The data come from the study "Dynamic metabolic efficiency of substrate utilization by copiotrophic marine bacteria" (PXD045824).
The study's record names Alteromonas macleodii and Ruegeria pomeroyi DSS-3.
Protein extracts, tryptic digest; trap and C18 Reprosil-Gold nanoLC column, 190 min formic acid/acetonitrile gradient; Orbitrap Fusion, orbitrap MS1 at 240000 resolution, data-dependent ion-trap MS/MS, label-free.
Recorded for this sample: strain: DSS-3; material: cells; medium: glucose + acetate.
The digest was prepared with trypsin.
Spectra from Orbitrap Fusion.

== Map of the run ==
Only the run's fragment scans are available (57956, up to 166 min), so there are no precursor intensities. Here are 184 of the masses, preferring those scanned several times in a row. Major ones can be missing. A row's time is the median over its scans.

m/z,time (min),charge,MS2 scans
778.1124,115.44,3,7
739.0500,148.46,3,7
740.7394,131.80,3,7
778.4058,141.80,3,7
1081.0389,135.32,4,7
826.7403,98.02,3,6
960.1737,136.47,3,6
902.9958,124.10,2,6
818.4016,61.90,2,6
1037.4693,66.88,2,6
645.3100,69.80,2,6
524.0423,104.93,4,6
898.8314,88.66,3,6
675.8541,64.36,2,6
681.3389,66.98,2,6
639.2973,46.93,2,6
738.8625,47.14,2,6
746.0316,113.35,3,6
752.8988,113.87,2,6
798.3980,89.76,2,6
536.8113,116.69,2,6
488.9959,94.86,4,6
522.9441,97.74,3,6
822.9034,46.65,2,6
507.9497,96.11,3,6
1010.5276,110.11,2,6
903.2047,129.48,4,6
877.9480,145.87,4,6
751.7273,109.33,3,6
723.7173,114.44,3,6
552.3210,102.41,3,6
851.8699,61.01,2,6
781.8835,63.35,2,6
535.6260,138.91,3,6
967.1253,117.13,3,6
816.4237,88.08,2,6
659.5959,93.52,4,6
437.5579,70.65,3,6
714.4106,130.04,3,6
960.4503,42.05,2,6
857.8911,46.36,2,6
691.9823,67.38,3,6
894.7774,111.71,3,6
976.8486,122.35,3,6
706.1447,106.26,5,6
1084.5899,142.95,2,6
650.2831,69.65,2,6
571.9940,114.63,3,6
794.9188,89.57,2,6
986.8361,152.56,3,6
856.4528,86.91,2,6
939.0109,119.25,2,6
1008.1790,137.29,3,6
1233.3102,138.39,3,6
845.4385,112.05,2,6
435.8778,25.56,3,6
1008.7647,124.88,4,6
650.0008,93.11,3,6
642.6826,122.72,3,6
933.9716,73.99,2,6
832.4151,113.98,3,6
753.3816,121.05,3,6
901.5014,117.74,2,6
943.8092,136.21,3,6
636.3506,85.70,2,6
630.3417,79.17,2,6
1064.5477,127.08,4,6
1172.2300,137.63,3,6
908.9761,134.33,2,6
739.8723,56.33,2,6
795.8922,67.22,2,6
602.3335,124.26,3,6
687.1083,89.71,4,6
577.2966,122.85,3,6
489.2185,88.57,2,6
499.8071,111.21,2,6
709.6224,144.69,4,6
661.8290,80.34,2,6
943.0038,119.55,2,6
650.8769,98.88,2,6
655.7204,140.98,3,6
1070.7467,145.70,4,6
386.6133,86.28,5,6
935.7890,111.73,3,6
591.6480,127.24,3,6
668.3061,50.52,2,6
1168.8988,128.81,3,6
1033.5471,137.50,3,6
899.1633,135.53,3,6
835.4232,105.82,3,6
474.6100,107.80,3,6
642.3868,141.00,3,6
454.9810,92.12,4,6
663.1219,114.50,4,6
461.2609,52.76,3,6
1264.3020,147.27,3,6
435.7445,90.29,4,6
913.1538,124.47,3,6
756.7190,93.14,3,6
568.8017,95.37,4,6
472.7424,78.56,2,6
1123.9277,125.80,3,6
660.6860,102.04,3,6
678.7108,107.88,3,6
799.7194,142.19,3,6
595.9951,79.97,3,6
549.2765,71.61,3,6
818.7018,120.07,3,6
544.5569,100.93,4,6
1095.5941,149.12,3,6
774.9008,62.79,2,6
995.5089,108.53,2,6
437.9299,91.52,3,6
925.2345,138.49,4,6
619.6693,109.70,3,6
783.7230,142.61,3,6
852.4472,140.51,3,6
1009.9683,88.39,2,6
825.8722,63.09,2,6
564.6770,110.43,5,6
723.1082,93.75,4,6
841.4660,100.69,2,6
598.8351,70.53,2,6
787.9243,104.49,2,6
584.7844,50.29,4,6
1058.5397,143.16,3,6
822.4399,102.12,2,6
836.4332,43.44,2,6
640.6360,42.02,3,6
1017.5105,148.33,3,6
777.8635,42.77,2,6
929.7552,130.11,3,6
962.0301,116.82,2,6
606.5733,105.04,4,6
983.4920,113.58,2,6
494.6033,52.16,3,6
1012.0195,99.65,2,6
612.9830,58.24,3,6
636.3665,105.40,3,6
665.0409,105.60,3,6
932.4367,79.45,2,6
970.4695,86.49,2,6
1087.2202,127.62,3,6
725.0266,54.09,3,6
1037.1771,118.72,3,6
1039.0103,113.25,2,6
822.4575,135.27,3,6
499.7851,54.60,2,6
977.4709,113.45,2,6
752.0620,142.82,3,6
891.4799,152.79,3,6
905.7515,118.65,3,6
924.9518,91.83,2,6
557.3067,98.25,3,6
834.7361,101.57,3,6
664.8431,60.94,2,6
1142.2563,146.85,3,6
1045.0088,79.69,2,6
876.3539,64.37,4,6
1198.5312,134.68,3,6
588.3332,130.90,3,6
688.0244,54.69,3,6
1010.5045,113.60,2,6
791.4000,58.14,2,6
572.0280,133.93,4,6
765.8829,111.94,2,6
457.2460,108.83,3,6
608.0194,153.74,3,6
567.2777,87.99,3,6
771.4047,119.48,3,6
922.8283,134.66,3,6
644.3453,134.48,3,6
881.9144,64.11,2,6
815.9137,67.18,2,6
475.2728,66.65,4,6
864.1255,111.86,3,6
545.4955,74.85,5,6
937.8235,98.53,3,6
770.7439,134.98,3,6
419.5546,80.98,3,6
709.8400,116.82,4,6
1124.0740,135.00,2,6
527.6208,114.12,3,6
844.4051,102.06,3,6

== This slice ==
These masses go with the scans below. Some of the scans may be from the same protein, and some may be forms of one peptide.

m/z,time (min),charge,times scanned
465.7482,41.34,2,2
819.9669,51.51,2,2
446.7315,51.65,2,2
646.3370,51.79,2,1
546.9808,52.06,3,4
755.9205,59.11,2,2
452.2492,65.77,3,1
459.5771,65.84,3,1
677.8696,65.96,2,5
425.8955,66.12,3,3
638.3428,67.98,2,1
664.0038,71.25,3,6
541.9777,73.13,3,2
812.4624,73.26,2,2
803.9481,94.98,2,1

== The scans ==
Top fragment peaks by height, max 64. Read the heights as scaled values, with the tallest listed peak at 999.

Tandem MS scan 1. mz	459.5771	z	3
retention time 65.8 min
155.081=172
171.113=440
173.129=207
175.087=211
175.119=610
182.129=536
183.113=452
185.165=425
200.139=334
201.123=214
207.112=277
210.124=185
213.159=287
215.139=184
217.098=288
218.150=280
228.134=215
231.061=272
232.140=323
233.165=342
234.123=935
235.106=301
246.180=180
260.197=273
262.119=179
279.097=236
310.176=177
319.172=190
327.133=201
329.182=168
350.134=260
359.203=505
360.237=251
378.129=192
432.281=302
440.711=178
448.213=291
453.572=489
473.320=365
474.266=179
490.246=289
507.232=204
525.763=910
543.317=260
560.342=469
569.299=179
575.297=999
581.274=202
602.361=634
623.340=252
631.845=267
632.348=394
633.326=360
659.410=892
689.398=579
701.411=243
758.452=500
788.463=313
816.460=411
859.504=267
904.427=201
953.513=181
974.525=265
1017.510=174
Peptide: QVVAVAEGIEPSR + a sodium ion in place of a proton (+21.982 Da) (site open), probability 90%
Source protein: Manganese ABC transporter, periplasmic protein (sitA, Q5LN46)
Peaks accounted for:
m/z 175.12: y1+
m/z 200.14: a2+
m/z 210.12: b2-H2O+
m/z 228.13: b2+
m/z 310.18: b3-NH3+
m/z 359.20: y3+
m/z 440.71: y8++
m/z 453.57: prec-H2O+++
m/z 490.25: y9++
m/z 525.76: y10++
m/z 575.30: y11++

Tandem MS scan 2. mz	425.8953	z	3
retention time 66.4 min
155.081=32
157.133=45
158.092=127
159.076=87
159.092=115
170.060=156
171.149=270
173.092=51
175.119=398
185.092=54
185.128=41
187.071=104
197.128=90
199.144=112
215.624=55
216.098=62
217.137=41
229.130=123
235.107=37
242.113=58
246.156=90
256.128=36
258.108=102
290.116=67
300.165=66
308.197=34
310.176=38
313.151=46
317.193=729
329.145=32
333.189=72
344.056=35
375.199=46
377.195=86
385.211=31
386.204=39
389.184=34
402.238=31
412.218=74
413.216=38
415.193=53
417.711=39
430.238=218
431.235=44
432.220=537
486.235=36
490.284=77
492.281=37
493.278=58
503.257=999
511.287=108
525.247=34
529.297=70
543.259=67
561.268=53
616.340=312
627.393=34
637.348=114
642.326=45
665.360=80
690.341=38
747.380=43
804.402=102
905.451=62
Peptide: VVATTGMIADAAR, probability 99%
Source protein: Manganese ABC transporter, periplasmic protein (sitA, Q5LN46)
Peaks accounted for:
m/z 155.08: internal AT-H2O
m/z 157.13: internal IA-CO
m/z 158.09: y1-NH3+
m/z 159.08: internal TG
m/z 171.15: a2+
m/z 173.09: internal AT
m/z 175.12: y1+
m/z 185.13: internal IA
m/z 187.07: internal AD
m/z 199.14: b2+
m/z 229.13: y2-NH3+
m/z 246.16: y2+
m/z 258.11: internal ADA
m/z 290.12: internal TGM
m/z 300.17: y3-NH3+
m/z 317.19: y3+
m/z 329.15: internal ADAA
m/z 415.19: y4-NH3+
m/z 432.22: y4+
m/z 486.24: y5-NH3+
m/z 503.26: y5+
m/z 511.29: b6-H2O+
m/z 529.30: b6+
m/z 616.34: y6+
m/z 642.33: b7-H2O+
m/z 747.38: y7+
m/z 804.40: y8+
m/z 905.45: y9+

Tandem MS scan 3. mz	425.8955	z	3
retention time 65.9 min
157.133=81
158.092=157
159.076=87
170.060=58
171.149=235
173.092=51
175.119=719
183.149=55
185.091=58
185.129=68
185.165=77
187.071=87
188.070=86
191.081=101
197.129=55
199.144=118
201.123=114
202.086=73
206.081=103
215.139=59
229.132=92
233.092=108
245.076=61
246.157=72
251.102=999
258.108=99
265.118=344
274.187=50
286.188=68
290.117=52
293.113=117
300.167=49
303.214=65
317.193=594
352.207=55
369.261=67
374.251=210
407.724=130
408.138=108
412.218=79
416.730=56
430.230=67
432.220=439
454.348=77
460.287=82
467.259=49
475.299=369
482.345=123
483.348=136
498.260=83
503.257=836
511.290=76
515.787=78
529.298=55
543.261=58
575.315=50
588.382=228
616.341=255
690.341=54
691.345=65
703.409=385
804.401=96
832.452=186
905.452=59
Same precursor as scan 2. Recurring here: that scan's y1+, y2+, y3+, y4+, y5+, y6+, y8+ and y9+.
Peptide: VVATTGMIADAAR, probability 99%
Source protein: Manganese ABC transporter, periplasmic protein (sitA, Q5LN46)
Peaks accounted for:
m/z 158.09: y1-NH3+
m/z 171.15: a2+
m/z 175.12: y1+
m/z 199.14: b2+
m/z 229.13: y2-NH3+
m/z 246.16: y2+
m/z 258.11: internal ADA
m/z 290.12: internal TGM
m/z 300.17: y3-NH3+
m/z 317.19: y3+
m/z 432.22: y4+
m/z 503.26: y5+
m/z 511.29: b6-H2O+
m/z 529.30: b6+
m/z 616.34: y6+
m/z 804.40: y8+
m/z 905.45: y9+
Probable co-eluting peptide: DYYEDLTAKR, 3+, precursor 425.21. Ions: y2+ 303.21, y3+ 374.25, y4+ 475.30, y5+ 588.38, y6+ 703.41, y7+ 832.45

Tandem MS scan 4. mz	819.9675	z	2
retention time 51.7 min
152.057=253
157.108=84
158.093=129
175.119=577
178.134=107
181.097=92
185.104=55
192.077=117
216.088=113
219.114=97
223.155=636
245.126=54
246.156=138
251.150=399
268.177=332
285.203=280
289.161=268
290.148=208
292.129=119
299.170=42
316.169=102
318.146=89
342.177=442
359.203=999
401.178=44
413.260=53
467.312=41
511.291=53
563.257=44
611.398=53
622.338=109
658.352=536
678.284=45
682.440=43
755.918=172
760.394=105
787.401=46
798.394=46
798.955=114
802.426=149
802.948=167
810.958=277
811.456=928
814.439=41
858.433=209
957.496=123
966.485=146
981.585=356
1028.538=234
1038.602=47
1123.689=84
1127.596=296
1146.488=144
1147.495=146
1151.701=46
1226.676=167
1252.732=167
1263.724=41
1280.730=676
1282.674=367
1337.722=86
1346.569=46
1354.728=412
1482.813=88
Peptide: KRQVVAVAEGIEPSR, probability 99%
Source protein: Manganese ABC transporter, periplasmic protein (sitA, Q5LN46)
Peaks accounted for:
m/z 157.11: y1-H2O+
m/z 158.09: y1-NH3+
m/z 175.12: y1+
m/z 245.13: y2-NH3+
m/z 268.18: b2-NH3+
m/z 285.20: b2+
m/z 342.18: y3-NH3+
m/z 359.20: y3+
m/z 413.26: b3+
m/z 511.29: b10-NH3++
m/z 611.40: b5+
m/z 658.35: y6+
m/z 682.44: b6+
m/z 755.92: y14++
m/z 787.40: y7+
m/z 810.96: prec-H2O++
m/z 811.46: prec-NH3++
m/z 858.43: y8+
m/z 957.50: y9+
m/z 981.59: b9+
m/z 1028.54: y10+
m/z 1038.60: b10+
m/z 1123.69: a11+
m/z 1127.60: y11+
m/z 1151.70: b11+
m/z 1226.68: y12+
m/z 1252.73: a12+
m/z 1280.73: b12+
m/z 1337.72: y13-NH3+
m/z 1354.73: y13+

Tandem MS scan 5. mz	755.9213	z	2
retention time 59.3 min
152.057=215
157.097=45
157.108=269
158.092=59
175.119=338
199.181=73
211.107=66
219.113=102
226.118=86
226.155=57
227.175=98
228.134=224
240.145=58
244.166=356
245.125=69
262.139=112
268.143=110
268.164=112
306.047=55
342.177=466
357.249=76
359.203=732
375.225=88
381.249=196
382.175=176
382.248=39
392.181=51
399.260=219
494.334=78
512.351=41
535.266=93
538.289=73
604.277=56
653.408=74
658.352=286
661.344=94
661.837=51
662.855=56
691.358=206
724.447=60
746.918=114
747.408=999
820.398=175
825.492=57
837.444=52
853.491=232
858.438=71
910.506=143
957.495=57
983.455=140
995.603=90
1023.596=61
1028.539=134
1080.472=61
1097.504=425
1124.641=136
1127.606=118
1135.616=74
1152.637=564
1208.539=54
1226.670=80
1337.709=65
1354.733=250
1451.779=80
Relative to scan 4, this peptide measures about 128.09 Da lighter. Shared peaks include scan 4's y3+, y6+, y8+, y9+, y10+, y11+, y12+ and y13+. Shifted by that mass: scan 4's b9+ to 853.49 (b8+ here), b10+ to 910.51 (b9+ here), b11+ to 1023.60 (b10+ here), b12+ to 1152.64 (b11+ here).
Peptide: RQVVAVAEGIEPSR, probability 99%
Source protein: Manganese ABC transporter, periplasmic protein (sitA, Q5LN46)
Peaks accounted for:
m/z 157.11: y1-H2O+
m/z 158.09: y1-NH3+
m/z 175.12: y1+
m/z 228.13: internal QV
m/z 245.13: y2-NH3+
m/z 268.14: b2-NH3+
m/z 342.18: y3-NH3+
m/z 359.20: y3+
m/z 653.41: b6+
m/z 658.35: y6+
m/z 724.45: b7+
m/z 746.92: prec-H2O++
m/z 747.41: prec-NH3++
m/z 825.49: a8+
m/z 853.49: b8+
m/z 858.44: y8+
m/z 910.51: b9+
m/z 957.50: y9+
m/z 995.60: a10+
m/z 1023.60: b10+
m/z 1028.54: y10+
m/z 1124.64: a11+
m/z 1127.61: y11+
m/z 1135.62: b11-NH3+
m/z 1152.64: b11+
m/z 1226.67: y12+
m/z 1337.71: y13-NH3+
m/z 1354.73: y13+

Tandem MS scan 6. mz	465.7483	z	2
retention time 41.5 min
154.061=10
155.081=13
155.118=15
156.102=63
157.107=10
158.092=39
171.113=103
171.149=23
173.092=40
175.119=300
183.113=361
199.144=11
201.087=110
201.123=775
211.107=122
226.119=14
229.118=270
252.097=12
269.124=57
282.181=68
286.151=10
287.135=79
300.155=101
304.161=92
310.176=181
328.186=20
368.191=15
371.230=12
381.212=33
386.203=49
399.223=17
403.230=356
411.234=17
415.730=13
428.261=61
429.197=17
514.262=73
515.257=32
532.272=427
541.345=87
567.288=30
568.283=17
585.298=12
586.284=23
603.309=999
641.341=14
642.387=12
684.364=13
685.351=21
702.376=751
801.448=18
Peptide: EVVAEVER, probability 99%
Source protein: Manganese ABC transporter, periplasmic protein (sitA, Q5LN46)
Peaks accounted for:
m/z 157.11: y1-H2O+
m/z 158.09: y1-NH3+
m/z 171.11: internal VA
m/z 171.15: internal VV-CO
m/z 173.09: internal AE-CO
m/z 175.12: y1+
m/z 199.14: internal VV
m/z 201.09: internal AE
m/z 201.12: a2+
m/z 211.11: b2-H2O+
m/z 229.12: b2+
m/z 286.15: y2-H2O+
m/z 287.14: y2-NH3+
m/z 300.16: internal VAE
m/z 304.16: y2+
m/z 310.18: b3-H2O+
m/z 328.19: b3+
m/z 371.23: a4+
m/z 381.21: b4-H2O+
m/z 386.20: y3-NH3+
m/z 399.22: b4+
m/z 403.23: y3+
m/z 429.20: internal AEVE
m/z 514.26: y4-H2O+
m/z 532.27: y4+
m/z 585.30: y5-H2O+
m/z 586.28: y5-NH3+
m/z 603.31: y5+
m/z 684.36: y6-H2O+
m/z 685.35: y6-NH3+
m/z 702.38: y6+
m/z 801.45: y7+

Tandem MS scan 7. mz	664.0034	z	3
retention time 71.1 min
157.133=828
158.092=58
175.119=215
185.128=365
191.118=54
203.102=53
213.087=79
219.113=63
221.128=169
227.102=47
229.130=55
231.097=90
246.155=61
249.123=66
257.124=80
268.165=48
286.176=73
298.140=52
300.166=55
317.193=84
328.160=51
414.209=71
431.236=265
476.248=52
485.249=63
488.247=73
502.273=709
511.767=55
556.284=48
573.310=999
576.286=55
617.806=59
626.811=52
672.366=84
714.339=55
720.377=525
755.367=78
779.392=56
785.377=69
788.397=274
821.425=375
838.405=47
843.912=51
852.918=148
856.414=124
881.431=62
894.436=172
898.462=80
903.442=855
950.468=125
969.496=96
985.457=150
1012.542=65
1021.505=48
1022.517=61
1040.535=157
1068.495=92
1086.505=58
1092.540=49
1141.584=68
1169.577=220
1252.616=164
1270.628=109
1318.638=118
Peptide: ALTETRPEAAETFAANAAR, probability 99%
Source protein: Manganese ABC transporter, periplasmic protein (sitA, Q5LN46)
Peaks accounted for:
m/z 157.13: a2+
m/z 158.09: y1-NH3+
m/z 175.12: y1+
m/z 185.13: b2+
m/z 191.12: internal FA-CO
m/z 203.10: internal TE-CO
m/z 213.09: internal TE-H2O
m/z 219.11: internal FA
m/z 221.13: internal TF-CO
m/z 227.10: internal PE
m/z 229.13: y2-NH3+
m/z 231.10: internal TE
m/z 246.16: y2+
m/z 249.12: internal TF
m/z 257.12: internal AAN
m/z 268.17: b3-H2O+
m/z 286.18: b3+
m/z 298.14: internal PEA
m/z 300.17: y3-NH3+
m/z 317.19: y3+
m/z 328.16: internal AANA
m/z 414.21: y4-NH3+
m/z 431.24: y4+
m/z 476.25: b9-H2O++
m/z 485.25: b9++
m/z 488.25: internal TETR
m/z 502.27: y5+
m/z 511.77: b10-H2O++
m/z 556.28: y6-NH3+
m/z 573.31: y6+
m/z 576.29: b11-H2O++
m/z 626.81: b12-H2O++
m/z 672.37: b6+
m/z 720.38: y7+
m/z 779.39: y15-H2O++
m/z 788.40: y15++
m/z 821.43: y8+
m/z 843.91: y16-H2O++
m/z 852.92: y16++
m/z 881.43: b8-NH3+
m/z 894.44: y17-H2O++
m/z 898.46: b8+
m/z 903.44: y17++
m/z 950.47: y9+
m/z 969.50: b9+
m/z 1012.54: a10+
m/z 1021.51: y10+
m/z 1022.52: b10-H2O+
m/z 1040.54: b10+
m/z 1092.54: y11+
m/z 1141.58: a11+
m/z 1169.58: b11+
m/z 1252.62: b12-H2O+
m/z 1270.63: b12+
m/z 1318.64: y13+

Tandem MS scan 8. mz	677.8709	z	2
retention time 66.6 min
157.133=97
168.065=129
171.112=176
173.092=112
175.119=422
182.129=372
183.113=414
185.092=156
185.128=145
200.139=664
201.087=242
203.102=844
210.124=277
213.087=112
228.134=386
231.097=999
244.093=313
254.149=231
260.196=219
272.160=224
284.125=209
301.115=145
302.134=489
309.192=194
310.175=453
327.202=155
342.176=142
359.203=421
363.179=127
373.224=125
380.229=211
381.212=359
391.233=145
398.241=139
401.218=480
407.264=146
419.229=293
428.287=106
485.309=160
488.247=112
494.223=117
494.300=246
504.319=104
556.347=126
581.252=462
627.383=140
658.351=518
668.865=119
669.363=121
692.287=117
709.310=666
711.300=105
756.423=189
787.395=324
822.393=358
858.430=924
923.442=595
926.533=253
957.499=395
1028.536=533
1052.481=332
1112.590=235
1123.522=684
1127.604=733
Relative to scan 1, this peptide measures about 21.98 Da lighter. The peaks in common include scan 1's b2+, y1+ and y3+.
Peptide: QVVAVAEGIEPSR, probability 99%
Source protein: Manganese ABC transporter, periplasmic protein (sitA, Q5LN46)
Peaks accounted for:
m/z 175.12: y1+
m/z 200.14: a2+
m/z 210.12: b2-H2O+
m/z 228.13: b2+
m/z 309.19: b3-H2O+
m/z 310.18: b3-NH3+
m/z 327.20: b3+
m/z 342.18: y3-NH3+
m/z 359.20: y3+
m/z 380.23: b4-H2O+
m/z 381.21: b4-NH3+
m/z 398.24: b4+
m/z 488.25: y4+
m/z 658.35: y6+
m/z 668.87: prec-H2O++
m/z 669.36: prec-H2O++ isotope
m/z 787.40: y7+
m/z 858.43: y8+
m/z 957.50: y9+
m/z 1028.54: y10+
m/z 1127.60: y11+
Probable co-eluting peptide: TEAETIQSMGMR, 2+, precursor 677.31. Ions: b2+ 231.10, b3+ 302.13, y3+ 363.18, y4+ 494.22, y5+ 581.25, y6+ 709.31, y7+ 822.39, y8+ 923.44, y9+ 1052.48, y10+ 1123.52

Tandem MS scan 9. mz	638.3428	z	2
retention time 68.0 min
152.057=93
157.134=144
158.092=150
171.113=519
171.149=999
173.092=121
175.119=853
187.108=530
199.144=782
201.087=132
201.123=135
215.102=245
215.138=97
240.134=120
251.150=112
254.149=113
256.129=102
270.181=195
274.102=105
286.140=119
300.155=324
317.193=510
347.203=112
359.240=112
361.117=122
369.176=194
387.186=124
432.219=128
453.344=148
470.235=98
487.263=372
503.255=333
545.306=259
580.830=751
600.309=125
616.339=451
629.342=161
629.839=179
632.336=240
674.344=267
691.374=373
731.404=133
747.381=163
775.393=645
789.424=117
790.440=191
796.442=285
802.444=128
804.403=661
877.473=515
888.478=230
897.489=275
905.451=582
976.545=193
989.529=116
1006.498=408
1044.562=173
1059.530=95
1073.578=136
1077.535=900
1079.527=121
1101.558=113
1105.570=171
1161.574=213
Same neutral mass as scan 3, in a different charge state, but 2 min later. Recurring here: that scan's b2+, y1+, y3+, y4+, y5+, y6+, y8+ and y9+.
Peptide: VVATTGMIADAAR, probability 99%
Source protein: Manganese ABC transporter, periplasmic protein (sitA, Q5LN46)
Peaks accounted for:
m/z 158.09: y1-NH3+
m/z 171.15: a2+
m/z 173.09: internal AT
m/z 175.12: y1+
m/z 199.14: b2+
m/z 270.18: b3+
m/z 300.16: internal IAD
m/z 317.19: y3+
m/z 432.22: y4+
m/z 503.26: y5+
m/z 616.34: y6+
m/z 747.38: y7+
m/z 804.40: y8+
m/z 905.45: y9+
m/z 1006.50: y10+
m/z 1059.53: y11-H2O+
m/z 1077.54: y11+
m/z 1101.56: b12+
Probable co-eluting peptide: IGDTLTEGEALR, 2+, precursor 637.83. Ions: b2+ 171.11, b3+ 286.14, y3+ 359.24, b4+ 387.19, y5+ 545.31, y6+ 674.34, y7+ 775.39, y8+ 888.48, y9+ 989.53, y11+ 1161.57

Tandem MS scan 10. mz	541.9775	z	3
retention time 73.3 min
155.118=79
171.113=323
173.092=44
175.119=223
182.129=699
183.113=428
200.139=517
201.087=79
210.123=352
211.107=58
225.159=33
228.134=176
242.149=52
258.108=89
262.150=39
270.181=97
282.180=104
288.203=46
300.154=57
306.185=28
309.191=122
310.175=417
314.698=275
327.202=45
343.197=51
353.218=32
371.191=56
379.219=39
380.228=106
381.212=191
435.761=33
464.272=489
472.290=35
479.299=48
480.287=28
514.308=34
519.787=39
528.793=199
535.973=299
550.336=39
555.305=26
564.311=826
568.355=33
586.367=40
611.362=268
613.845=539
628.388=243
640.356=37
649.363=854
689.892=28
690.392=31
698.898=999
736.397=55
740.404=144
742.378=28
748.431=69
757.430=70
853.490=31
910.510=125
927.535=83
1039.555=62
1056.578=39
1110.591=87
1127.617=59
Against scan 8, this peptide measures about 269.18 Da heavier. The peaks in common include scan 8's b2+, b3+ and y1+. Shifted by that mass: that scan's y3+ to 628.39 (y5+ here), y4+ to 757.43 (y6+ here), y6+ to 927.54 (y8+ here), y7+ to 1056.58 (y9+ here), y8+ to 1127.62 (y10+ here).
Peptide: QVVAVAEGIEPSRLR, probability 99%
Source protein: Manganese ABC transporter, periplasmic protein (sitA, Q5LN46)
Peaks accounted for:
m/z 171.11: internal VA
m/z 173.09: internal AE-CO
m/z 175.12: y1+
m/z 200.14: a2+
m/z 201.09: internal AE
m/z 210.12: b2-H2O+
m/z 211.11: b2-NH3+
m/z 228.13: b2+
m/z 242.15: internal AVA
m/z 258.11: internal AEG
m/z 270.18: internal VVA
m/z 288.20: y2+
m/z 300.15: internal VAE
m/z 306.19: y5-NH3++
m/z 309.19: b3-H2O+
m/z 310.18: b3-NH3+
m/z 314.70: y5++
m/z 327.20: b3+
m/z 371.19: internal AVAE
m/z 379.22: y6++
m/z 380.23: b4-H2O+
m/z 381.21: b4-NH3+
m/z 435.76: y7++
m/z 464.27: y8++
m/z 479.30: b5-H2O+
m/z 514.31: y4-NH3+
m/z 519.79: y9-H2O++
m/z 528.79: y9++
m/z 535.97: prec-H2O+++
m/z 550.34: b6-H2O+
m/z 555.31: y10-H2O++
m/z 564.31: y10++
m/z 611.36: y5-NH3+
m/z 613.85: y11++
m/z 628.39: y5+
m/z 640.36: y12-H2O++
m/z 649.36: y12++
m/z 689.89: y13-H2O++
m/z 690.39: y13-H2O++ isotope
m/z 698.90: y13++
m/z 736.40: b8-H2O+
m/z 740.40: y6-NH3+
m/z 748.43: y14++
m/z 757.43: y6+
m/z 853.49: y7-NH3+
m/z 910.51: y8-NH3+
m/z 927.54: y8+
m/z 1039.56: y9-NH3+
m/z 1056.58: y9+
m/z 1110.59: y10-NH3+
m/z 1127.62: y10+

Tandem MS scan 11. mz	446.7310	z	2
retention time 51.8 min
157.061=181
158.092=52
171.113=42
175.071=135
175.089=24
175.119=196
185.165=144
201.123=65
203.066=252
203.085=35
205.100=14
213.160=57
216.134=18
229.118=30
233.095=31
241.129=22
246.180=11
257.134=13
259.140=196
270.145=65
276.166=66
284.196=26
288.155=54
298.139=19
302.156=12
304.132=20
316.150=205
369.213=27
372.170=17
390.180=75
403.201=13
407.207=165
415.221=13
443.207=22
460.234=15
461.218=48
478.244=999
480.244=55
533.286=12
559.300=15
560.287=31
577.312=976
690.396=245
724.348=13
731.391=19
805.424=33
Peptide: SDIVAMTR, probability 99%
Source protein: Manganese ABC transporter, periplasmic protein (sitA, Q5LN46)
Peaks accounted for:
m/z 158.09: y1-NH3+
m/z 171.11: internal VA
m/z 175.07: a2+
m/z 175.09: internal AM-CO
m/z 175.12: y1+
m/z 185.17: internal IV-CO
m/z 201.12: internal DI-CO
m/z 203.07: b2+
m/z 203.09: internal AM
m/z 205.10: internal MT-CO
m/z 213.16: internal IV
m/z 229.12: internal DI
m/z 233.10: internal MT
m/z 259.14: y2-NH3+
m/z 276.17: y2+
m/z 284.20: internal IVA
m/z 288.16: a3+
m/z 298.14: b3-H2O+
m/z 302.16: internal VAM
m/z 304.13: internal AMT
m/z 316.15: b3+
m/z 390.18: y3-NH3+
m/z 403.20: internal VAMT
m/z 407.21: y3+
m/z 415.22: b4+
m/z 460.23: y4-H2O+
m/z 461.22: y4-NH3+
m/z 478.24: y4+
m/z 559.30: y5-H2O+
m/z 560.29: y5-NH3+
m/z 577.31: y5+
m/z 690.40: y6+
m/z 805.42: y7+

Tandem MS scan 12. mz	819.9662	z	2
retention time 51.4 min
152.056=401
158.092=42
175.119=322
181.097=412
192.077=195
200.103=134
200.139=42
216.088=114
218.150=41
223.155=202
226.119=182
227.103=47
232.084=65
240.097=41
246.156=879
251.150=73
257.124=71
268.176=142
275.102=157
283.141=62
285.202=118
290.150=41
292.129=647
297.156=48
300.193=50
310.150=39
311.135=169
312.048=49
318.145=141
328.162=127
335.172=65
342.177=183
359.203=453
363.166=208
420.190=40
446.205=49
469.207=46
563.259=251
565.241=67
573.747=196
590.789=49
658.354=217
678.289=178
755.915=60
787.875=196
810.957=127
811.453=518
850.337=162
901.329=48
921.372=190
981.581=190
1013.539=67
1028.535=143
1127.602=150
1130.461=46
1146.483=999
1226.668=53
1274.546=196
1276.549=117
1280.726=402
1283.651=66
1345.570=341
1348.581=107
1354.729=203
Same precursor as scan 4 and at about the same time. Shared peaks include that scan's y1+, y3+, y6+, y10+, y11+, y12+, y13+ and y14++.
Peptide: KRQVVAVAEGIEPSR, probability 99%
Source protein: Manganese ABC transporter, periplasmic protein (sitA, Q5LN46)
Peaks accounted for:
m/z 158.09: y1-NH3+
m/z 175.12: y1+
m/z 268.18: b2-NH3+
m/z 285.20: b2+
m/z 342.18: y3-NH3+
m/z 359.20: y3+
m/z 658.35: y6+
m/z 755.92: y14++
m/z 810.96: prec-H2O++
m/z 811.45: prec-NH3++
m/z 981.58: b9+
m/z 1028.54: y10+
m/z 1127.60: y11+
m/z 1226.67: y12+
m/z 1280.73: b12+
m/z 1354.73: y13+

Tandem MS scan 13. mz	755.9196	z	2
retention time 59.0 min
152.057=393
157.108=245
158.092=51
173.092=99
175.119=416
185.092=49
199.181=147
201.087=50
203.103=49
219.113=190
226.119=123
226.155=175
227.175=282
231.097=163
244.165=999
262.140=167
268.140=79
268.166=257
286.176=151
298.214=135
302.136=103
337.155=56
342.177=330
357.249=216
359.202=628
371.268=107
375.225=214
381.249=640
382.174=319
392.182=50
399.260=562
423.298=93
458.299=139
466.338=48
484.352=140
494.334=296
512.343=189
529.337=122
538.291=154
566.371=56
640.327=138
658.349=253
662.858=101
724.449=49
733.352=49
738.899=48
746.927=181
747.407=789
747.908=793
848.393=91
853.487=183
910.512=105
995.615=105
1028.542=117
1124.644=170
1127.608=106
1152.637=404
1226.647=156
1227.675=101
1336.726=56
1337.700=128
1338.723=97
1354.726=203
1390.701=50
Same precursor as scan 5 and at about the same time. Recurring here: that scan's b9+, b11+, y1+, y3+, y6+, y10+, y11+ and y13+.
Peptide: RQVVAVAEGIEPSR, probability 99%
Source protein: Manganese ABC transporter, periplasmic protein (sitA, Q5LN46)
Peaks accounted for:
m/z 157.11: y1-H2O+
m/z 158.09: y1-NH3+
m/z 175.12: y1+
m/z 268.14: b2-NH3+
m/z 342.18: y3-NH3+
m/z 359.20: y3+
m/z 658.35: y6+
m/z 724.45: b7+
m/z 746.93: prec-H2O++
m/z 747.41: prec-NH3++
m/z 747.91: prec-NH3++ isotope
m/z 853.49: b8+
m/z 910.51: b9+
m/z 1028.54: y10+
m/z 1124.64: a11+
m/z 1127.61: y11+
m/z 1152.64: b11+
m/z 1336.73: b13+
m/z 1337.70: y13-NH3+
m/z 1354.73: y13+

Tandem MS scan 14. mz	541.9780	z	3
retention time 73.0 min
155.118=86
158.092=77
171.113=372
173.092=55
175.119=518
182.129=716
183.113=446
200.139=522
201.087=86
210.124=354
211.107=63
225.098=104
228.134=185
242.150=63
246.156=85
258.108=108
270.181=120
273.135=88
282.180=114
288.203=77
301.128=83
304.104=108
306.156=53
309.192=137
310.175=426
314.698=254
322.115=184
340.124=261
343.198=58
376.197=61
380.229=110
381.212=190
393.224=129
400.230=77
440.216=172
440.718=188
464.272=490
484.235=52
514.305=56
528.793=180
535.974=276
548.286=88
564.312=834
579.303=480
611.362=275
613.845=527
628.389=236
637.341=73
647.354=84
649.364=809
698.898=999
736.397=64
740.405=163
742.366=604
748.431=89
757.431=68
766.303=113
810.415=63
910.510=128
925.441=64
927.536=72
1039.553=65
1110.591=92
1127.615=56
The same precursor as scan 10 and at about the same time. Shared peaks include that scan's y8++, y9++, y10+, y10++, y11++, y12++, y13++ and y14++.
Peptide: QVVAVAEGIEPSRLR, probability 99%
Source protein: Manganese ABC transporter, periplasmic protein (sitA, Q5LN46)
Peaks accounted for:
m/z 158.09: y1-NH3+
m/z 171.11: internal VA
m/z 173.09: internal AE-CO
m/z 175.12: y1+
m/z 200.14: a2+
m/z 201.09: internal AE
m/z 210.12: b2-H2O+
m/z 211.11: b2-NH3+
m/z 228.13: b2+
m/z 242.15: internal AVA
m/z 258.11: internal AEG
m/z 270.18: internal VVA
m/z 288.20: y2+
m/z 309.19: b3-H2O+
m/z 310.18: b3-NH3+
m/z 314.70: y5++
m/z 380.23: b4-H2O+
m/z 381.21: b4-NH3+
m/z 464.27: y8++
m/z 514.31: y4-NH3+
m/z 528.79: y9++
m/z 535.97: prec-H2O+++
m/z 564.31: y10++
m/z 611.36: y5-NH3+
m/z 613.85: y11++
m/z 628.39: y5+
m/z 649.36: y12++
m/z 698.90: y13++
m/z 736.40: b8-H2O+
m/z 740.41: y6-NH3+
m/z 748.43: y14++
m/z 757.43: y6+
m/z 910.51: y8-NH3+
m/z 927.54: y8+
m/z 1039.55: y9-NH3+
m/z 1110.59: y10-NH3+
m/z 1127.62: y10+

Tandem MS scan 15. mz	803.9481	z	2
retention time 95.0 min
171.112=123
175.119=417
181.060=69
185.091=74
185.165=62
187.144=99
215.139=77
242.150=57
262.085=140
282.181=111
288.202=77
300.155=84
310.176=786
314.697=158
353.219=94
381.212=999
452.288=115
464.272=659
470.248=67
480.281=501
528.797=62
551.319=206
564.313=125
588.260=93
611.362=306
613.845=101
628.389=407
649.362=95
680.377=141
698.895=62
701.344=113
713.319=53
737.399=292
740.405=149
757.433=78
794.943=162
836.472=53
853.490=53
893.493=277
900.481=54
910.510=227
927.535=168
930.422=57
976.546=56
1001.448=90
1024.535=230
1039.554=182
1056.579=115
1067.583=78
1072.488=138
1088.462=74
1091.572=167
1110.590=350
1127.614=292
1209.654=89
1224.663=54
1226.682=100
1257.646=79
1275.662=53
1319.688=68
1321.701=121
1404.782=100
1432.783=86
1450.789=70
Compared with scan 10, this peptide measures about 17.03 Da lighter. The peaks in common include that scan's y8++, y9+, y9++, y10+, y10++, y11++, y12++ and y13++. Shifted by that mass: that scan's b3+ to 310.18.
Peptide: (pyro)-QVVAVAEGIEPSRLR, probability 99%
Source protein: Manganese ABC transporter, periplasmic protein (sitA, Q5LN46)
Peaks accounted for:
m/z 171.11: internal VA
m/z 175.12: y1+
m/z 185.09: internal PS
m/z 242.15: internal AVA
m/z 282.18: a3+
m/z 288.20: y2+
m/z 300.16: internal VAE
m/z 310.18: b3+
m/z 353.22: a4+
m/z 381.21: b4+
m/z 452.29: a5+
m/z 464.27: y8++
m/z 480.28: b5+
m/z 528.80: y9++
m/z 551.32: b6+
m/z 564.31: y10++
m/z 611.36: y5-NH3+
m/z 613.85: y11++
m/z 628.39: y5+
m/z 649.36: y12++
m/z 698.90: y13++
m/z 740.41: y6-NH3+
m/z 757.43: y6+
m/z 794.94: prec-H2O++
m/z 853.49: y7-NH3+
m/z 910.51: y8-NH3+
m/z 927.54: y8+
m/z 1039.55: y9-NH3+
m/z 1056.58: y9+
m/z 1110.59: y10-NH3+
m/z 1127.61: y10+
m/z 1209.65: y11-NH3+
m/z 1226.68: y11+
m/z 1319.69: b13+
m/z 1404.78: a14+
m/z 1432.78: b14+

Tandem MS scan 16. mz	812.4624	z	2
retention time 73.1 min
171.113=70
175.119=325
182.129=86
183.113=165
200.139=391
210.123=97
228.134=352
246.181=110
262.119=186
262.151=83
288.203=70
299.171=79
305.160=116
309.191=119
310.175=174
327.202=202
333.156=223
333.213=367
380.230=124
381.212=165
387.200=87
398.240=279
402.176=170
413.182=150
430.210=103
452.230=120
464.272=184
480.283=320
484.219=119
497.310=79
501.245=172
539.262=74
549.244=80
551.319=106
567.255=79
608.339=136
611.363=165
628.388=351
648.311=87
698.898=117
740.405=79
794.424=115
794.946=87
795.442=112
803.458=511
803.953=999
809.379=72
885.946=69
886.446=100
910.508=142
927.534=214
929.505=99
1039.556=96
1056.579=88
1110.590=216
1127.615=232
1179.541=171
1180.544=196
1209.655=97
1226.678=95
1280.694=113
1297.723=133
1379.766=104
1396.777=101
Same neutral mass as scan 10, at another charge and at about the same time. Recurring here: that scan's y1+, y2+, y5+, y8+, y8++, y9+, y10+ and y13++.
Peptide: QVVAVAEGIEPSRLR, probability 99%
Source protein: Manganese ABC transporter, periplasmic protein (sitA, Q5LN46)
Peaks accounted for:
m/z 171.11: internal VA
m/z 175.12: y1+
m/z 200.14: a2+
m/z 210.12: b2-H2O+
m/z 228.13: b2+
m/z 288.20: y2+
m/z 309.19: b3-H2O+
m/z 310.18: b3-NH3+
m/z 327.20: b3+
m/z 380.23: b4-H2O+
m/z 381.21: b4-NH3+
m/z 398.24: b4+
m/z 464.27: y8++
m/z 480.28: b5-NH3+
m/z 497.31: b5+
m/z 551.32: b6-NH3+
m/z 611.36: y5-NH3+
m/z 628.39: y5+
m/z 698.90: y13++
m/z 740.41: y6-NH3+
m/z 803.46: prec-H2O++
m/z 803.95: prec-NH3++
m/z 910.51: y8-NH3+
m/z 927.53: y8+
m/z 1039.56: y9-NH3+
m/z 1056.58: y9+
m/z 1110.59: y10-NH3+
m/z 1127.62: y10+
m/z 1209.66: y11-NH3+
m/z 1226.68: y11+
m/z 1280.69: y12-NH3+
m/z 1297.72: y12+
m/z 1379.77: y13-NH3+
m/z 1396.78: y13+

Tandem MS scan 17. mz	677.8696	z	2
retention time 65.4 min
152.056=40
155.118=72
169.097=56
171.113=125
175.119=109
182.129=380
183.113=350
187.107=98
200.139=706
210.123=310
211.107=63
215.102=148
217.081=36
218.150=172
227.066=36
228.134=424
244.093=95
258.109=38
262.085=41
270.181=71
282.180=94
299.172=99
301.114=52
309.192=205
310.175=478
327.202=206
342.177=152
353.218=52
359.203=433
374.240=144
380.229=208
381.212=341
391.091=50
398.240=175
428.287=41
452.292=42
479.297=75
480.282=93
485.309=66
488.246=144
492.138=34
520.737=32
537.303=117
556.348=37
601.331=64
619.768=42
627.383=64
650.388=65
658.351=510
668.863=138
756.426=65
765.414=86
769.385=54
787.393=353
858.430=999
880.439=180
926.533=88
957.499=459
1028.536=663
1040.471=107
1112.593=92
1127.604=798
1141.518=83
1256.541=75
Same precursor as scan 8. The peaks in common include scan 8's y3+, y4+, y6+, y7+, y8+, y9+, y10+ and y11+.
Peptide: QVVAVAEGIEPSR, probability 99%
Source protein: Manganese ABC transporter, periplasmic protein (sitA, Q5LN46)
Peaks accounted for:
m/z 171.11: internal VA
m/z 175.12: y1+
m/z 200.14: a2+
m/z 210.12: b2-H2O+
m/z 211.11: b2-NH3+
m/z 228.13: b2+
m/z 258.11: internal AEG
m/z 270.18: internal VVA
m/z 309.19: b3-H2O+
m/z 310.18: b3-NH3+
m/z 327.20: b3+
m/z 342.18: y3-NH3+
m/z 359.20: y3+
m/z 380.23: b4-H2O+
m/z 381.21: b4-NH3+
m/z 398.24: b4+
m/z 479.30: b5-H2O+
m/z 480.28: b5-NH3+
m/z 488.25: y4+
m/z 601.33: y5+
m/z 658.35: y6+
m/z 668.86: prec-H2O++
m/z 769.39: y7-H2O+
m/z 787.39: y7+
m/z 858.43: y8+
m/z 957.50: y9+
m/z 1028.54: y10+
m/z 1127.60: y11+
Probable co-eluting peptide: VDTC(cam)DDLYGVAK, 2+, precursor 678.31. Ions: b2+ 215.10, y2+ 218.15, y4+ 374.24, y5+ 537.30, y6+ 650.39, y7+ 765.41, y8+ 880.44, y9+ 1040.47, y10+ 1141.52, y11+ 1256.54

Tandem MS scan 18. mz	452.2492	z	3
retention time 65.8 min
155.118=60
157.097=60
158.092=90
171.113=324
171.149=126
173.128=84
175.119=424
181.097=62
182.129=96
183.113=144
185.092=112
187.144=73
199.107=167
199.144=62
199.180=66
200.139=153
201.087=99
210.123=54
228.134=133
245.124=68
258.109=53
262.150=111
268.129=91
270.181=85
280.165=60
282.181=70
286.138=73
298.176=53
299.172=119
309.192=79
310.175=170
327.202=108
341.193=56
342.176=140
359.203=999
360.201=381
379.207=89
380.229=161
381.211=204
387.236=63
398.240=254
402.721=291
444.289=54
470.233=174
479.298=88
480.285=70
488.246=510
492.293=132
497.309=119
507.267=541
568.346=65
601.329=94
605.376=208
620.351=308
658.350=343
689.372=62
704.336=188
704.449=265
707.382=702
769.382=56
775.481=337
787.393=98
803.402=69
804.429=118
The same neutral mass as scan 17, in a different charge state and at about the same time. Shared peaks include scan 17's b3+, b4+, y1+, y3+, y4+, y5+, y6+ and y7+.
Peptide: QVVAVAEGIEPSR, probability 99%
Source protein: Manganese ABC transporter, periplasmic protein (sitA, Q5LN46)
Peaks accounted for:
m/z 157.10: internal PS-CO
m/z 158.09: y1-NH3+
m/z 171.11: internal VA
m/z 171.15: internal VV-CO
m/z 175.12: y1+
m/z 185.09: internal PS
m/z 199.14: internal VV
m/z 200.14: a2+
m/z 201.09: internal AE
m/z 210.12: b2-H2O+
m/z 228.13: b2+
m/z 245.12: y2-NH3+
m/z 258.11: internal AEG
m/z 262.15: y2+
m/z 270.18: internal VVA
m/z 309.19: b3-H2O+
m/z 310.18: b3-NH3+
m/z 327.20: b3+
m/z 341.19: y3-H2O+
m/z 342.18: y3-NH3+
m/z 359.20: y3+
m/z 380.23: b4-H2O+
m/z 381.21: b4-NH3+
m/z 398.24: b4+
m/z 470.23: y4-H2O+
m/z 479.30: b5-H2O+
m/z 480.29: b5-NH3+
m/z 488.25: y4+
m/z 497.31: b5+
m/z 568.35: b6+
m/z 601.33: y5+
m/z 658.35: y6+
m/z 769.38: y7-H2O+
m/z 787.39: y7+
Probable co-eluting peptide: KAVLLGFR, 2+, precursor 452.29. Ions: y3+ 379.21, y4+ 492.29, y5+ 605.38, y6+ 704.45, y7+ 775.48

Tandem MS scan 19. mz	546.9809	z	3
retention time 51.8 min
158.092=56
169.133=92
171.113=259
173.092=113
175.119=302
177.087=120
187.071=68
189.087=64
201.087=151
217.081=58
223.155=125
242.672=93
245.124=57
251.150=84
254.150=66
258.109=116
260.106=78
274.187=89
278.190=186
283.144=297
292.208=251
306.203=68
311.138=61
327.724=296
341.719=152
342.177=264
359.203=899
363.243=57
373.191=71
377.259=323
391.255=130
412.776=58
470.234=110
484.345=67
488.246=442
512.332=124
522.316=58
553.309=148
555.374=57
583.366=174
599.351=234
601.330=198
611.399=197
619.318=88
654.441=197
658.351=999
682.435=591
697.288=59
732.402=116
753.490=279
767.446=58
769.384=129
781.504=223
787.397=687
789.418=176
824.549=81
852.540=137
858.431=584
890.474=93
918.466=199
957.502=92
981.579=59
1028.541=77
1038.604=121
The same neutral mass as scan 4, at another charge and at about the same time. Recurring here: that scan's b10+, y1+, y3+, y6+, y7+, y8+, y9+ and y10+.
Peptide: KRQVVAVAEGIEPSR, probability 99%
Source protein: Manganese ABC transporter, periplasmic protein (sitA, Q5LN46)
Peaks accounted for:
m/z 158.09: y1-NH3+
m/z 171.11: internal VA
m/z 173.09: internal AE-CO
m/z 175.12: y1+
m/z 187.07: internal EG
m/z 201.09: internal AE
m/z 245.12: y2-NH3+
m/z 258.11: internal AEG
m/z 306.20: b5++
m/z 341.72: b6++
m/z 342.18: y3-NH3+
m/z 359.20: y3+
m/z 391.26: b7++
m/z 470.23: y4-H2O+
m/z 488.25: y4+
m/z 512.33: b4+
m/z 601.33: y5+
m/z 611.40: b5+
m/z 654.44: a6+
m/z 658.35: y6+
m/z 682.44: b6+
m/z 769.38: y7-H2O+
m/z 781.50: b7+
m/z 787.40: y7+
m/z 824.55: a8+
m/z 852.54: b8+
m/z 858.43: y8+
m/z 957.50: y9+
m/z 981.58: b9+
m/z 1028.54: y10+
m/z 1038.60: b10+

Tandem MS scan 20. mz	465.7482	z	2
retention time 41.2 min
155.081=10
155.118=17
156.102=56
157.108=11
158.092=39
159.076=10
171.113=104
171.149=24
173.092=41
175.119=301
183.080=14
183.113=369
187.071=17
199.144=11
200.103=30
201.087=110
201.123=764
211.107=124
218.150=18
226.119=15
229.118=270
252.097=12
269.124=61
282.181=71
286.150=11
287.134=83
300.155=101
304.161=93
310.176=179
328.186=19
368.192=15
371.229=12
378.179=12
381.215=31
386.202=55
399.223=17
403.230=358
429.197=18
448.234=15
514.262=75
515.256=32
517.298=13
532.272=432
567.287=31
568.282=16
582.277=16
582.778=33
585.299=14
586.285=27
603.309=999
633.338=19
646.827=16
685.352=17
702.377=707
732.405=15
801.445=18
Same precursor as scan 6 and at about the same time. The peaks in common include that scan's b4+, y1+, y2+, y3+, y4+, y5+, y6+ and y7+.
Peptide: EVVAEVER, probability 99%
Source protein: Manganese ABC transporter, periplasmic protein (sitA, Q5LN46)
Peaks accounted for:
m/z 157.11: y1-H2O+
m/z 158.09: y1-NH3+
m/z 171.11: internal VA
m/z 171.15: internal VV-CO
m/z 173.09: internal AE-CO
m/z 175.12: y1+
m/z 199.14: internal VV
m/z 201.09: internal AE
m/z 201.12: a2+
m/z 211.11: b2-H2O+
m/z 229.12: b2+
m/z 286.15: y2-H2O+
m/z 287.13: y2-NH3+
m/z 300.16: internal VAE
m/z 304.16: y2+
m/z 310.18: b3-H2O+
m/z 328.19: b3+
m/z 371.23: a4+
m/z 381.22: b4-H2O+
m/z 386.20: y3-NH3+
m/z 399.22: b4+
m/z 403.23: y3+
m/z 429.20: internal AEVE
m/z 514.26: y4-H2O+
m/z 532.27: y4+
m/z 585.30: y5-H2O+
m/z 586.29: y5-NH3+
m/z 603.31: y5+
m/z 685.35: y6-NH3+
m/z 702.38: y6+
m/z 801.45: y7+

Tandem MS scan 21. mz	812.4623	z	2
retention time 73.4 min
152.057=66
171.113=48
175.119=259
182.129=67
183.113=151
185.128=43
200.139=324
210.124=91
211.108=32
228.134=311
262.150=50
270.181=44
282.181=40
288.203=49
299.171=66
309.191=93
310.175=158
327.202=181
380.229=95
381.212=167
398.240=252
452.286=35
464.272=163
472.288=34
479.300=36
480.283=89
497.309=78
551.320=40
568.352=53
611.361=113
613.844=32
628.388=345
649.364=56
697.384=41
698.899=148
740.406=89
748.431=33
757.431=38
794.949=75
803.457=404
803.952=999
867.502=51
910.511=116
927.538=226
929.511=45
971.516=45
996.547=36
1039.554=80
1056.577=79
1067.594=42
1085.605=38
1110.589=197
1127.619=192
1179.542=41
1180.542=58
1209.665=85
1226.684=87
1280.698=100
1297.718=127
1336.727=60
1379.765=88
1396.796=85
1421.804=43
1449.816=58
The same precursor as scan 16 and at about the same time. The peaks in common include that scan's y8+, y8++, y9+, y10+, y11+, y12+, y13+ and y13++.
Peptide: QVVAVAEGIEPSRLR, probability 99%
Source protein: Manganese ABC transporter, periplasmic protein (sitA, Q5LN46)
Peaks accounted for:
m/z 171.11: internal VA
m/z 175.12: y1+
m/z 200.14: a2+
m/z 210.12: b2-H2O+
m/z 211.11: b2-NH3+
m/z 228.13: b2+
m/z 270.18: internal VVA
m/z 288.20: y2+
m/z 309.19: b3-H2O+
m/z 310.18: b3-NH3+
m/z 327.20: b3+
m/z 380.23: b4-H2O+
m/z 381.21: b4-NH3+
m/z 398.24: b4+
m/z 464.27: y8++
m/z 479.30: b5-H2O+
m/z 480.28: b5-NH3+
m/z 497.31: b5+
m/z 551.32: b6-NH3+
m/z 611.36: y5-NH3+
m/z 613.84: y11++
m/z 628.39: y5+
m/z 649.36: y12++
m/z 697.38: b7+
m/z 698.90: y13++
m/z 740.41: y6-NH3+
m/z 748.43: y14++
m/z 757.43: y6+
m/z 803.46: prec-H2O++
m/z 803.95: prec-NH3++
m/z 867.50: b9+
m/z 910.51: y8-NH3+
m/z 927.54: y8+
m/z 1039.55: y9-NH3+
m/z 1056.58: y9+
m/z 1110.59: y10-NH3+
m/z 1127.62: y10+
m/z 1209.67: y11-NH3+
m/z 1226.68: y11+
m/z 1280.70: y12-NH3+
m/z 1297.72: y12+
m/z 1336.73: b13+
m/z 1379.77: y13-NH3+
m/z 1396.80: y13+
m/z 1421.80: a14+
m/z 1449.82: b14+

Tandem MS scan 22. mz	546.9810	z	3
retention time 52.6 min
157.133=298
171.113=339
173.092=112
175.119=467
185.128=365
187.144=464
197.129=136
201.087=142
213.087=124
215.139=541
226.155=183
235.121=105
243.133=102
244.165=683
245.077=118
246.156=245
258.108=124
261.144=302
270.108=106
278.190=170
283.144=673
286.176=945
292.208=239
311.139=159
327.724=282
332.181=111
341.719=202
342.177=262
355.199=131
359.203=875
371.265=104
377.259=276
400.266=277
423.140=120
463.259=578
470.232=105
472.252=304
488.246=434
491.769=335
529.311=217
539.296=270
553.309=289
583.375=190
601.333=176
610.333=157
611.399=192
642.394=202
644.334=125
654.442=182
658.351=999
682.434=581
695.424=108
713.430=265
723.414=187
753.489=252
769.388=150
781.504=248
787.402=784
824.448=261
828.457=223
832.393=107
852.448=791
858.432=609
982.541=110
Same precursor as scan 19. The peaks in common include scan 19's b7+, y1+, y3+, y4+, y5+, y6+, y7+ and y8+.
Peptide: KRQVVAVAEGIEPSR, probability 99%
Source protein: Manganese ABC transporter, periplasmic protein (sitA, Q5LN46)
Peaks accounted for:
m/z 175.12: y1+
m/z 258.11: internal AEG
m/z 341.72: b6++
m/z 342.18: y3-NH3+
m/z 359.20: y3+
m/z 470.23: y4-H2O+
m/z 488.25: y4+
m/z 601.33: y5+
m/z 611.40: b5+
m/z 654.44: a6+
m/z 658.35: y6+
m/z 682.43: b6+
m/z 769.39: y7-H2O+
m/z 781.50: b7+
m/z 787.40: y7+
m/z 858.43: y8+

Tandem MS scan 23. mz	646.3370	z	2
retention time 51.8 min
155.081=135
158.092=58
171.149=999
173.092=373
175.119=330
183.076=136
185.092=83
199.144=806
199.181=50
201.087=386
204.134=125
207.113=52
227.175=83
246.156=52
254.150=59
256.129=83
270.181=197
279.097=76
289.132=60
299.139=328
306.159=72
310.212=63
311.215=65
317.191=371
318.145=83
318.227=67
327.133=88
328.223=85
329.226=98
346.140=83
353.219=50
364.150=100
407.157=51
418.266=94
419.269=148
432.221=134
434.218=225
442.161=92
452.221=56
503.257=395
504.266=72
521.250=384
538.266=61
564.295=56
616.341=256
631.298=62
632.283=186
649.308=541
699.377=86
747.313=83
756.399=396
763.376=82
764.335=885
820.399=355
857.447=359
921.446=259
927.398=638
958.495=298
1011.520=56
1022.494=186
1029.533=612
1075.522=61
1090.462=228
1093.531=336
Relative to scan 9, the neutral mass is about 15.99 Da heavier. Shared peaks include that scan's b2+, b3+, y1+, y3+, y4+, y5+ and y6+. Shifted by that mass: that scan's y7+ to 763.38, y8+ to 820.40, y9+ to 921.45, y10+ to 1022.49, y11+ to 1093.53.
Peptide: VVATTGM(ox)IADAAR, probability 99%
Source protein: Manganese ABC transporter, periplasmic protein (sitA, Q5LN46)
Peaks accounted for:
m/z 158.09: y1-NH3+
m/z 171.15: a2+
m/z 175.12: y1+
m/z 199.14: b2+
m/z 246.16: y2+
m/z 270.18: b3+
m/z 317.19: y3+
m/z 353.22: b4-H2O+
m/z 407.16: internal TTGM(ox)
m/z 432.22: y4+
m/z 452.22: y9-H2O++
m/z 503.26: y5+
m/z 538.27: y11-H2O++
m/z 616.34: y6+
m/z 699.38: y7-CH4SO+
m/z 756.40: y8-CH4SO+
m/z 763.38: y7+
m/z 820.40: y8+
m/z 857.45: y9-CH4SO+
m/z 921.45: y9+
m/z 958.50: y10-CH4SO+
m/z 1022.49: y10+
m/z 1029.53: y11-CH4SO+
m/z 1075.52: y11-H2O+
m/z 1093.53: y11+
Probable co-eluting peptide: EAYYDQSGAMR, 2+, precursor 645.77. Ions: b2+ 201.09, y2+ 306.16, b3+ 364.15, y4+ 434.22, y5+ 521.25, y6+ 649.31, y7+ 764.34, y8+ 927.40, y9+ 1090.46

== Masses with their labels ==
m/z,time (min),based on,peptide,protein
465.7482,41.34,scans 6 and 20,EVVAEVER,sitA
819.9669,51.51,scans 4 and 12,KRQVVAVAEGIEPSR,sitA
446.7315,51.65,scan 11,SDIVAMTR,sitA
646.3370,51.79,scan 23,VVATTGM(ox)IADAAR,sitA
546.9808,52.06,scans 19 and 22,KRQVVAVAEGIEPSR,sitA
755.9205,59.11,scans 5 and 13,RQVVAVAEGIEPSR,sitA
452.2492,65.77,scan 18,QVVAVAEGIEPSR,sitA
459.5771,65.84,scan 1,"QVVAVAEGIEPSR plus a sodium ion in place of a proton (+21.982 Da), site not determined",sitA
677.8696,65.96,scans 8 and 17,QVVAVAEGIEPSR,sitA
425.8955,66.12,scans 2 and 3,VVATTGMIADAAR,sitA
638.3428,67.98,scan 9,VVATTGMIADAAR,sitA
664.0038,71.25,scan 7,ALTETRPEAAETFAANAAR,sitA
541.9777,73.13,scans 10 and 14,QVVAVAEGIEPSRLR,sitA
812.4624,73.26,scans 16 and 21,QVVAVAEGIEPSRLR,sitA
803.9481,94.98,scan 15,(pyro)-QVVAVAEGIEPSRLR,sitA

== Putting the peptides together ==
- Scans 1, 2, 3, 4, 5, 6, 7, 8, 9, 10, 11, 12, 13, 14, 15, 16, 17, 18, 19, 20, 21, 22 and 23: 8 peptides of Manganese ABC transporter, periplasmic protein (sitA, Q5LN46). These scans cover residues 28-40, 67-74, 99-115 and 137-163 of its 317 residues.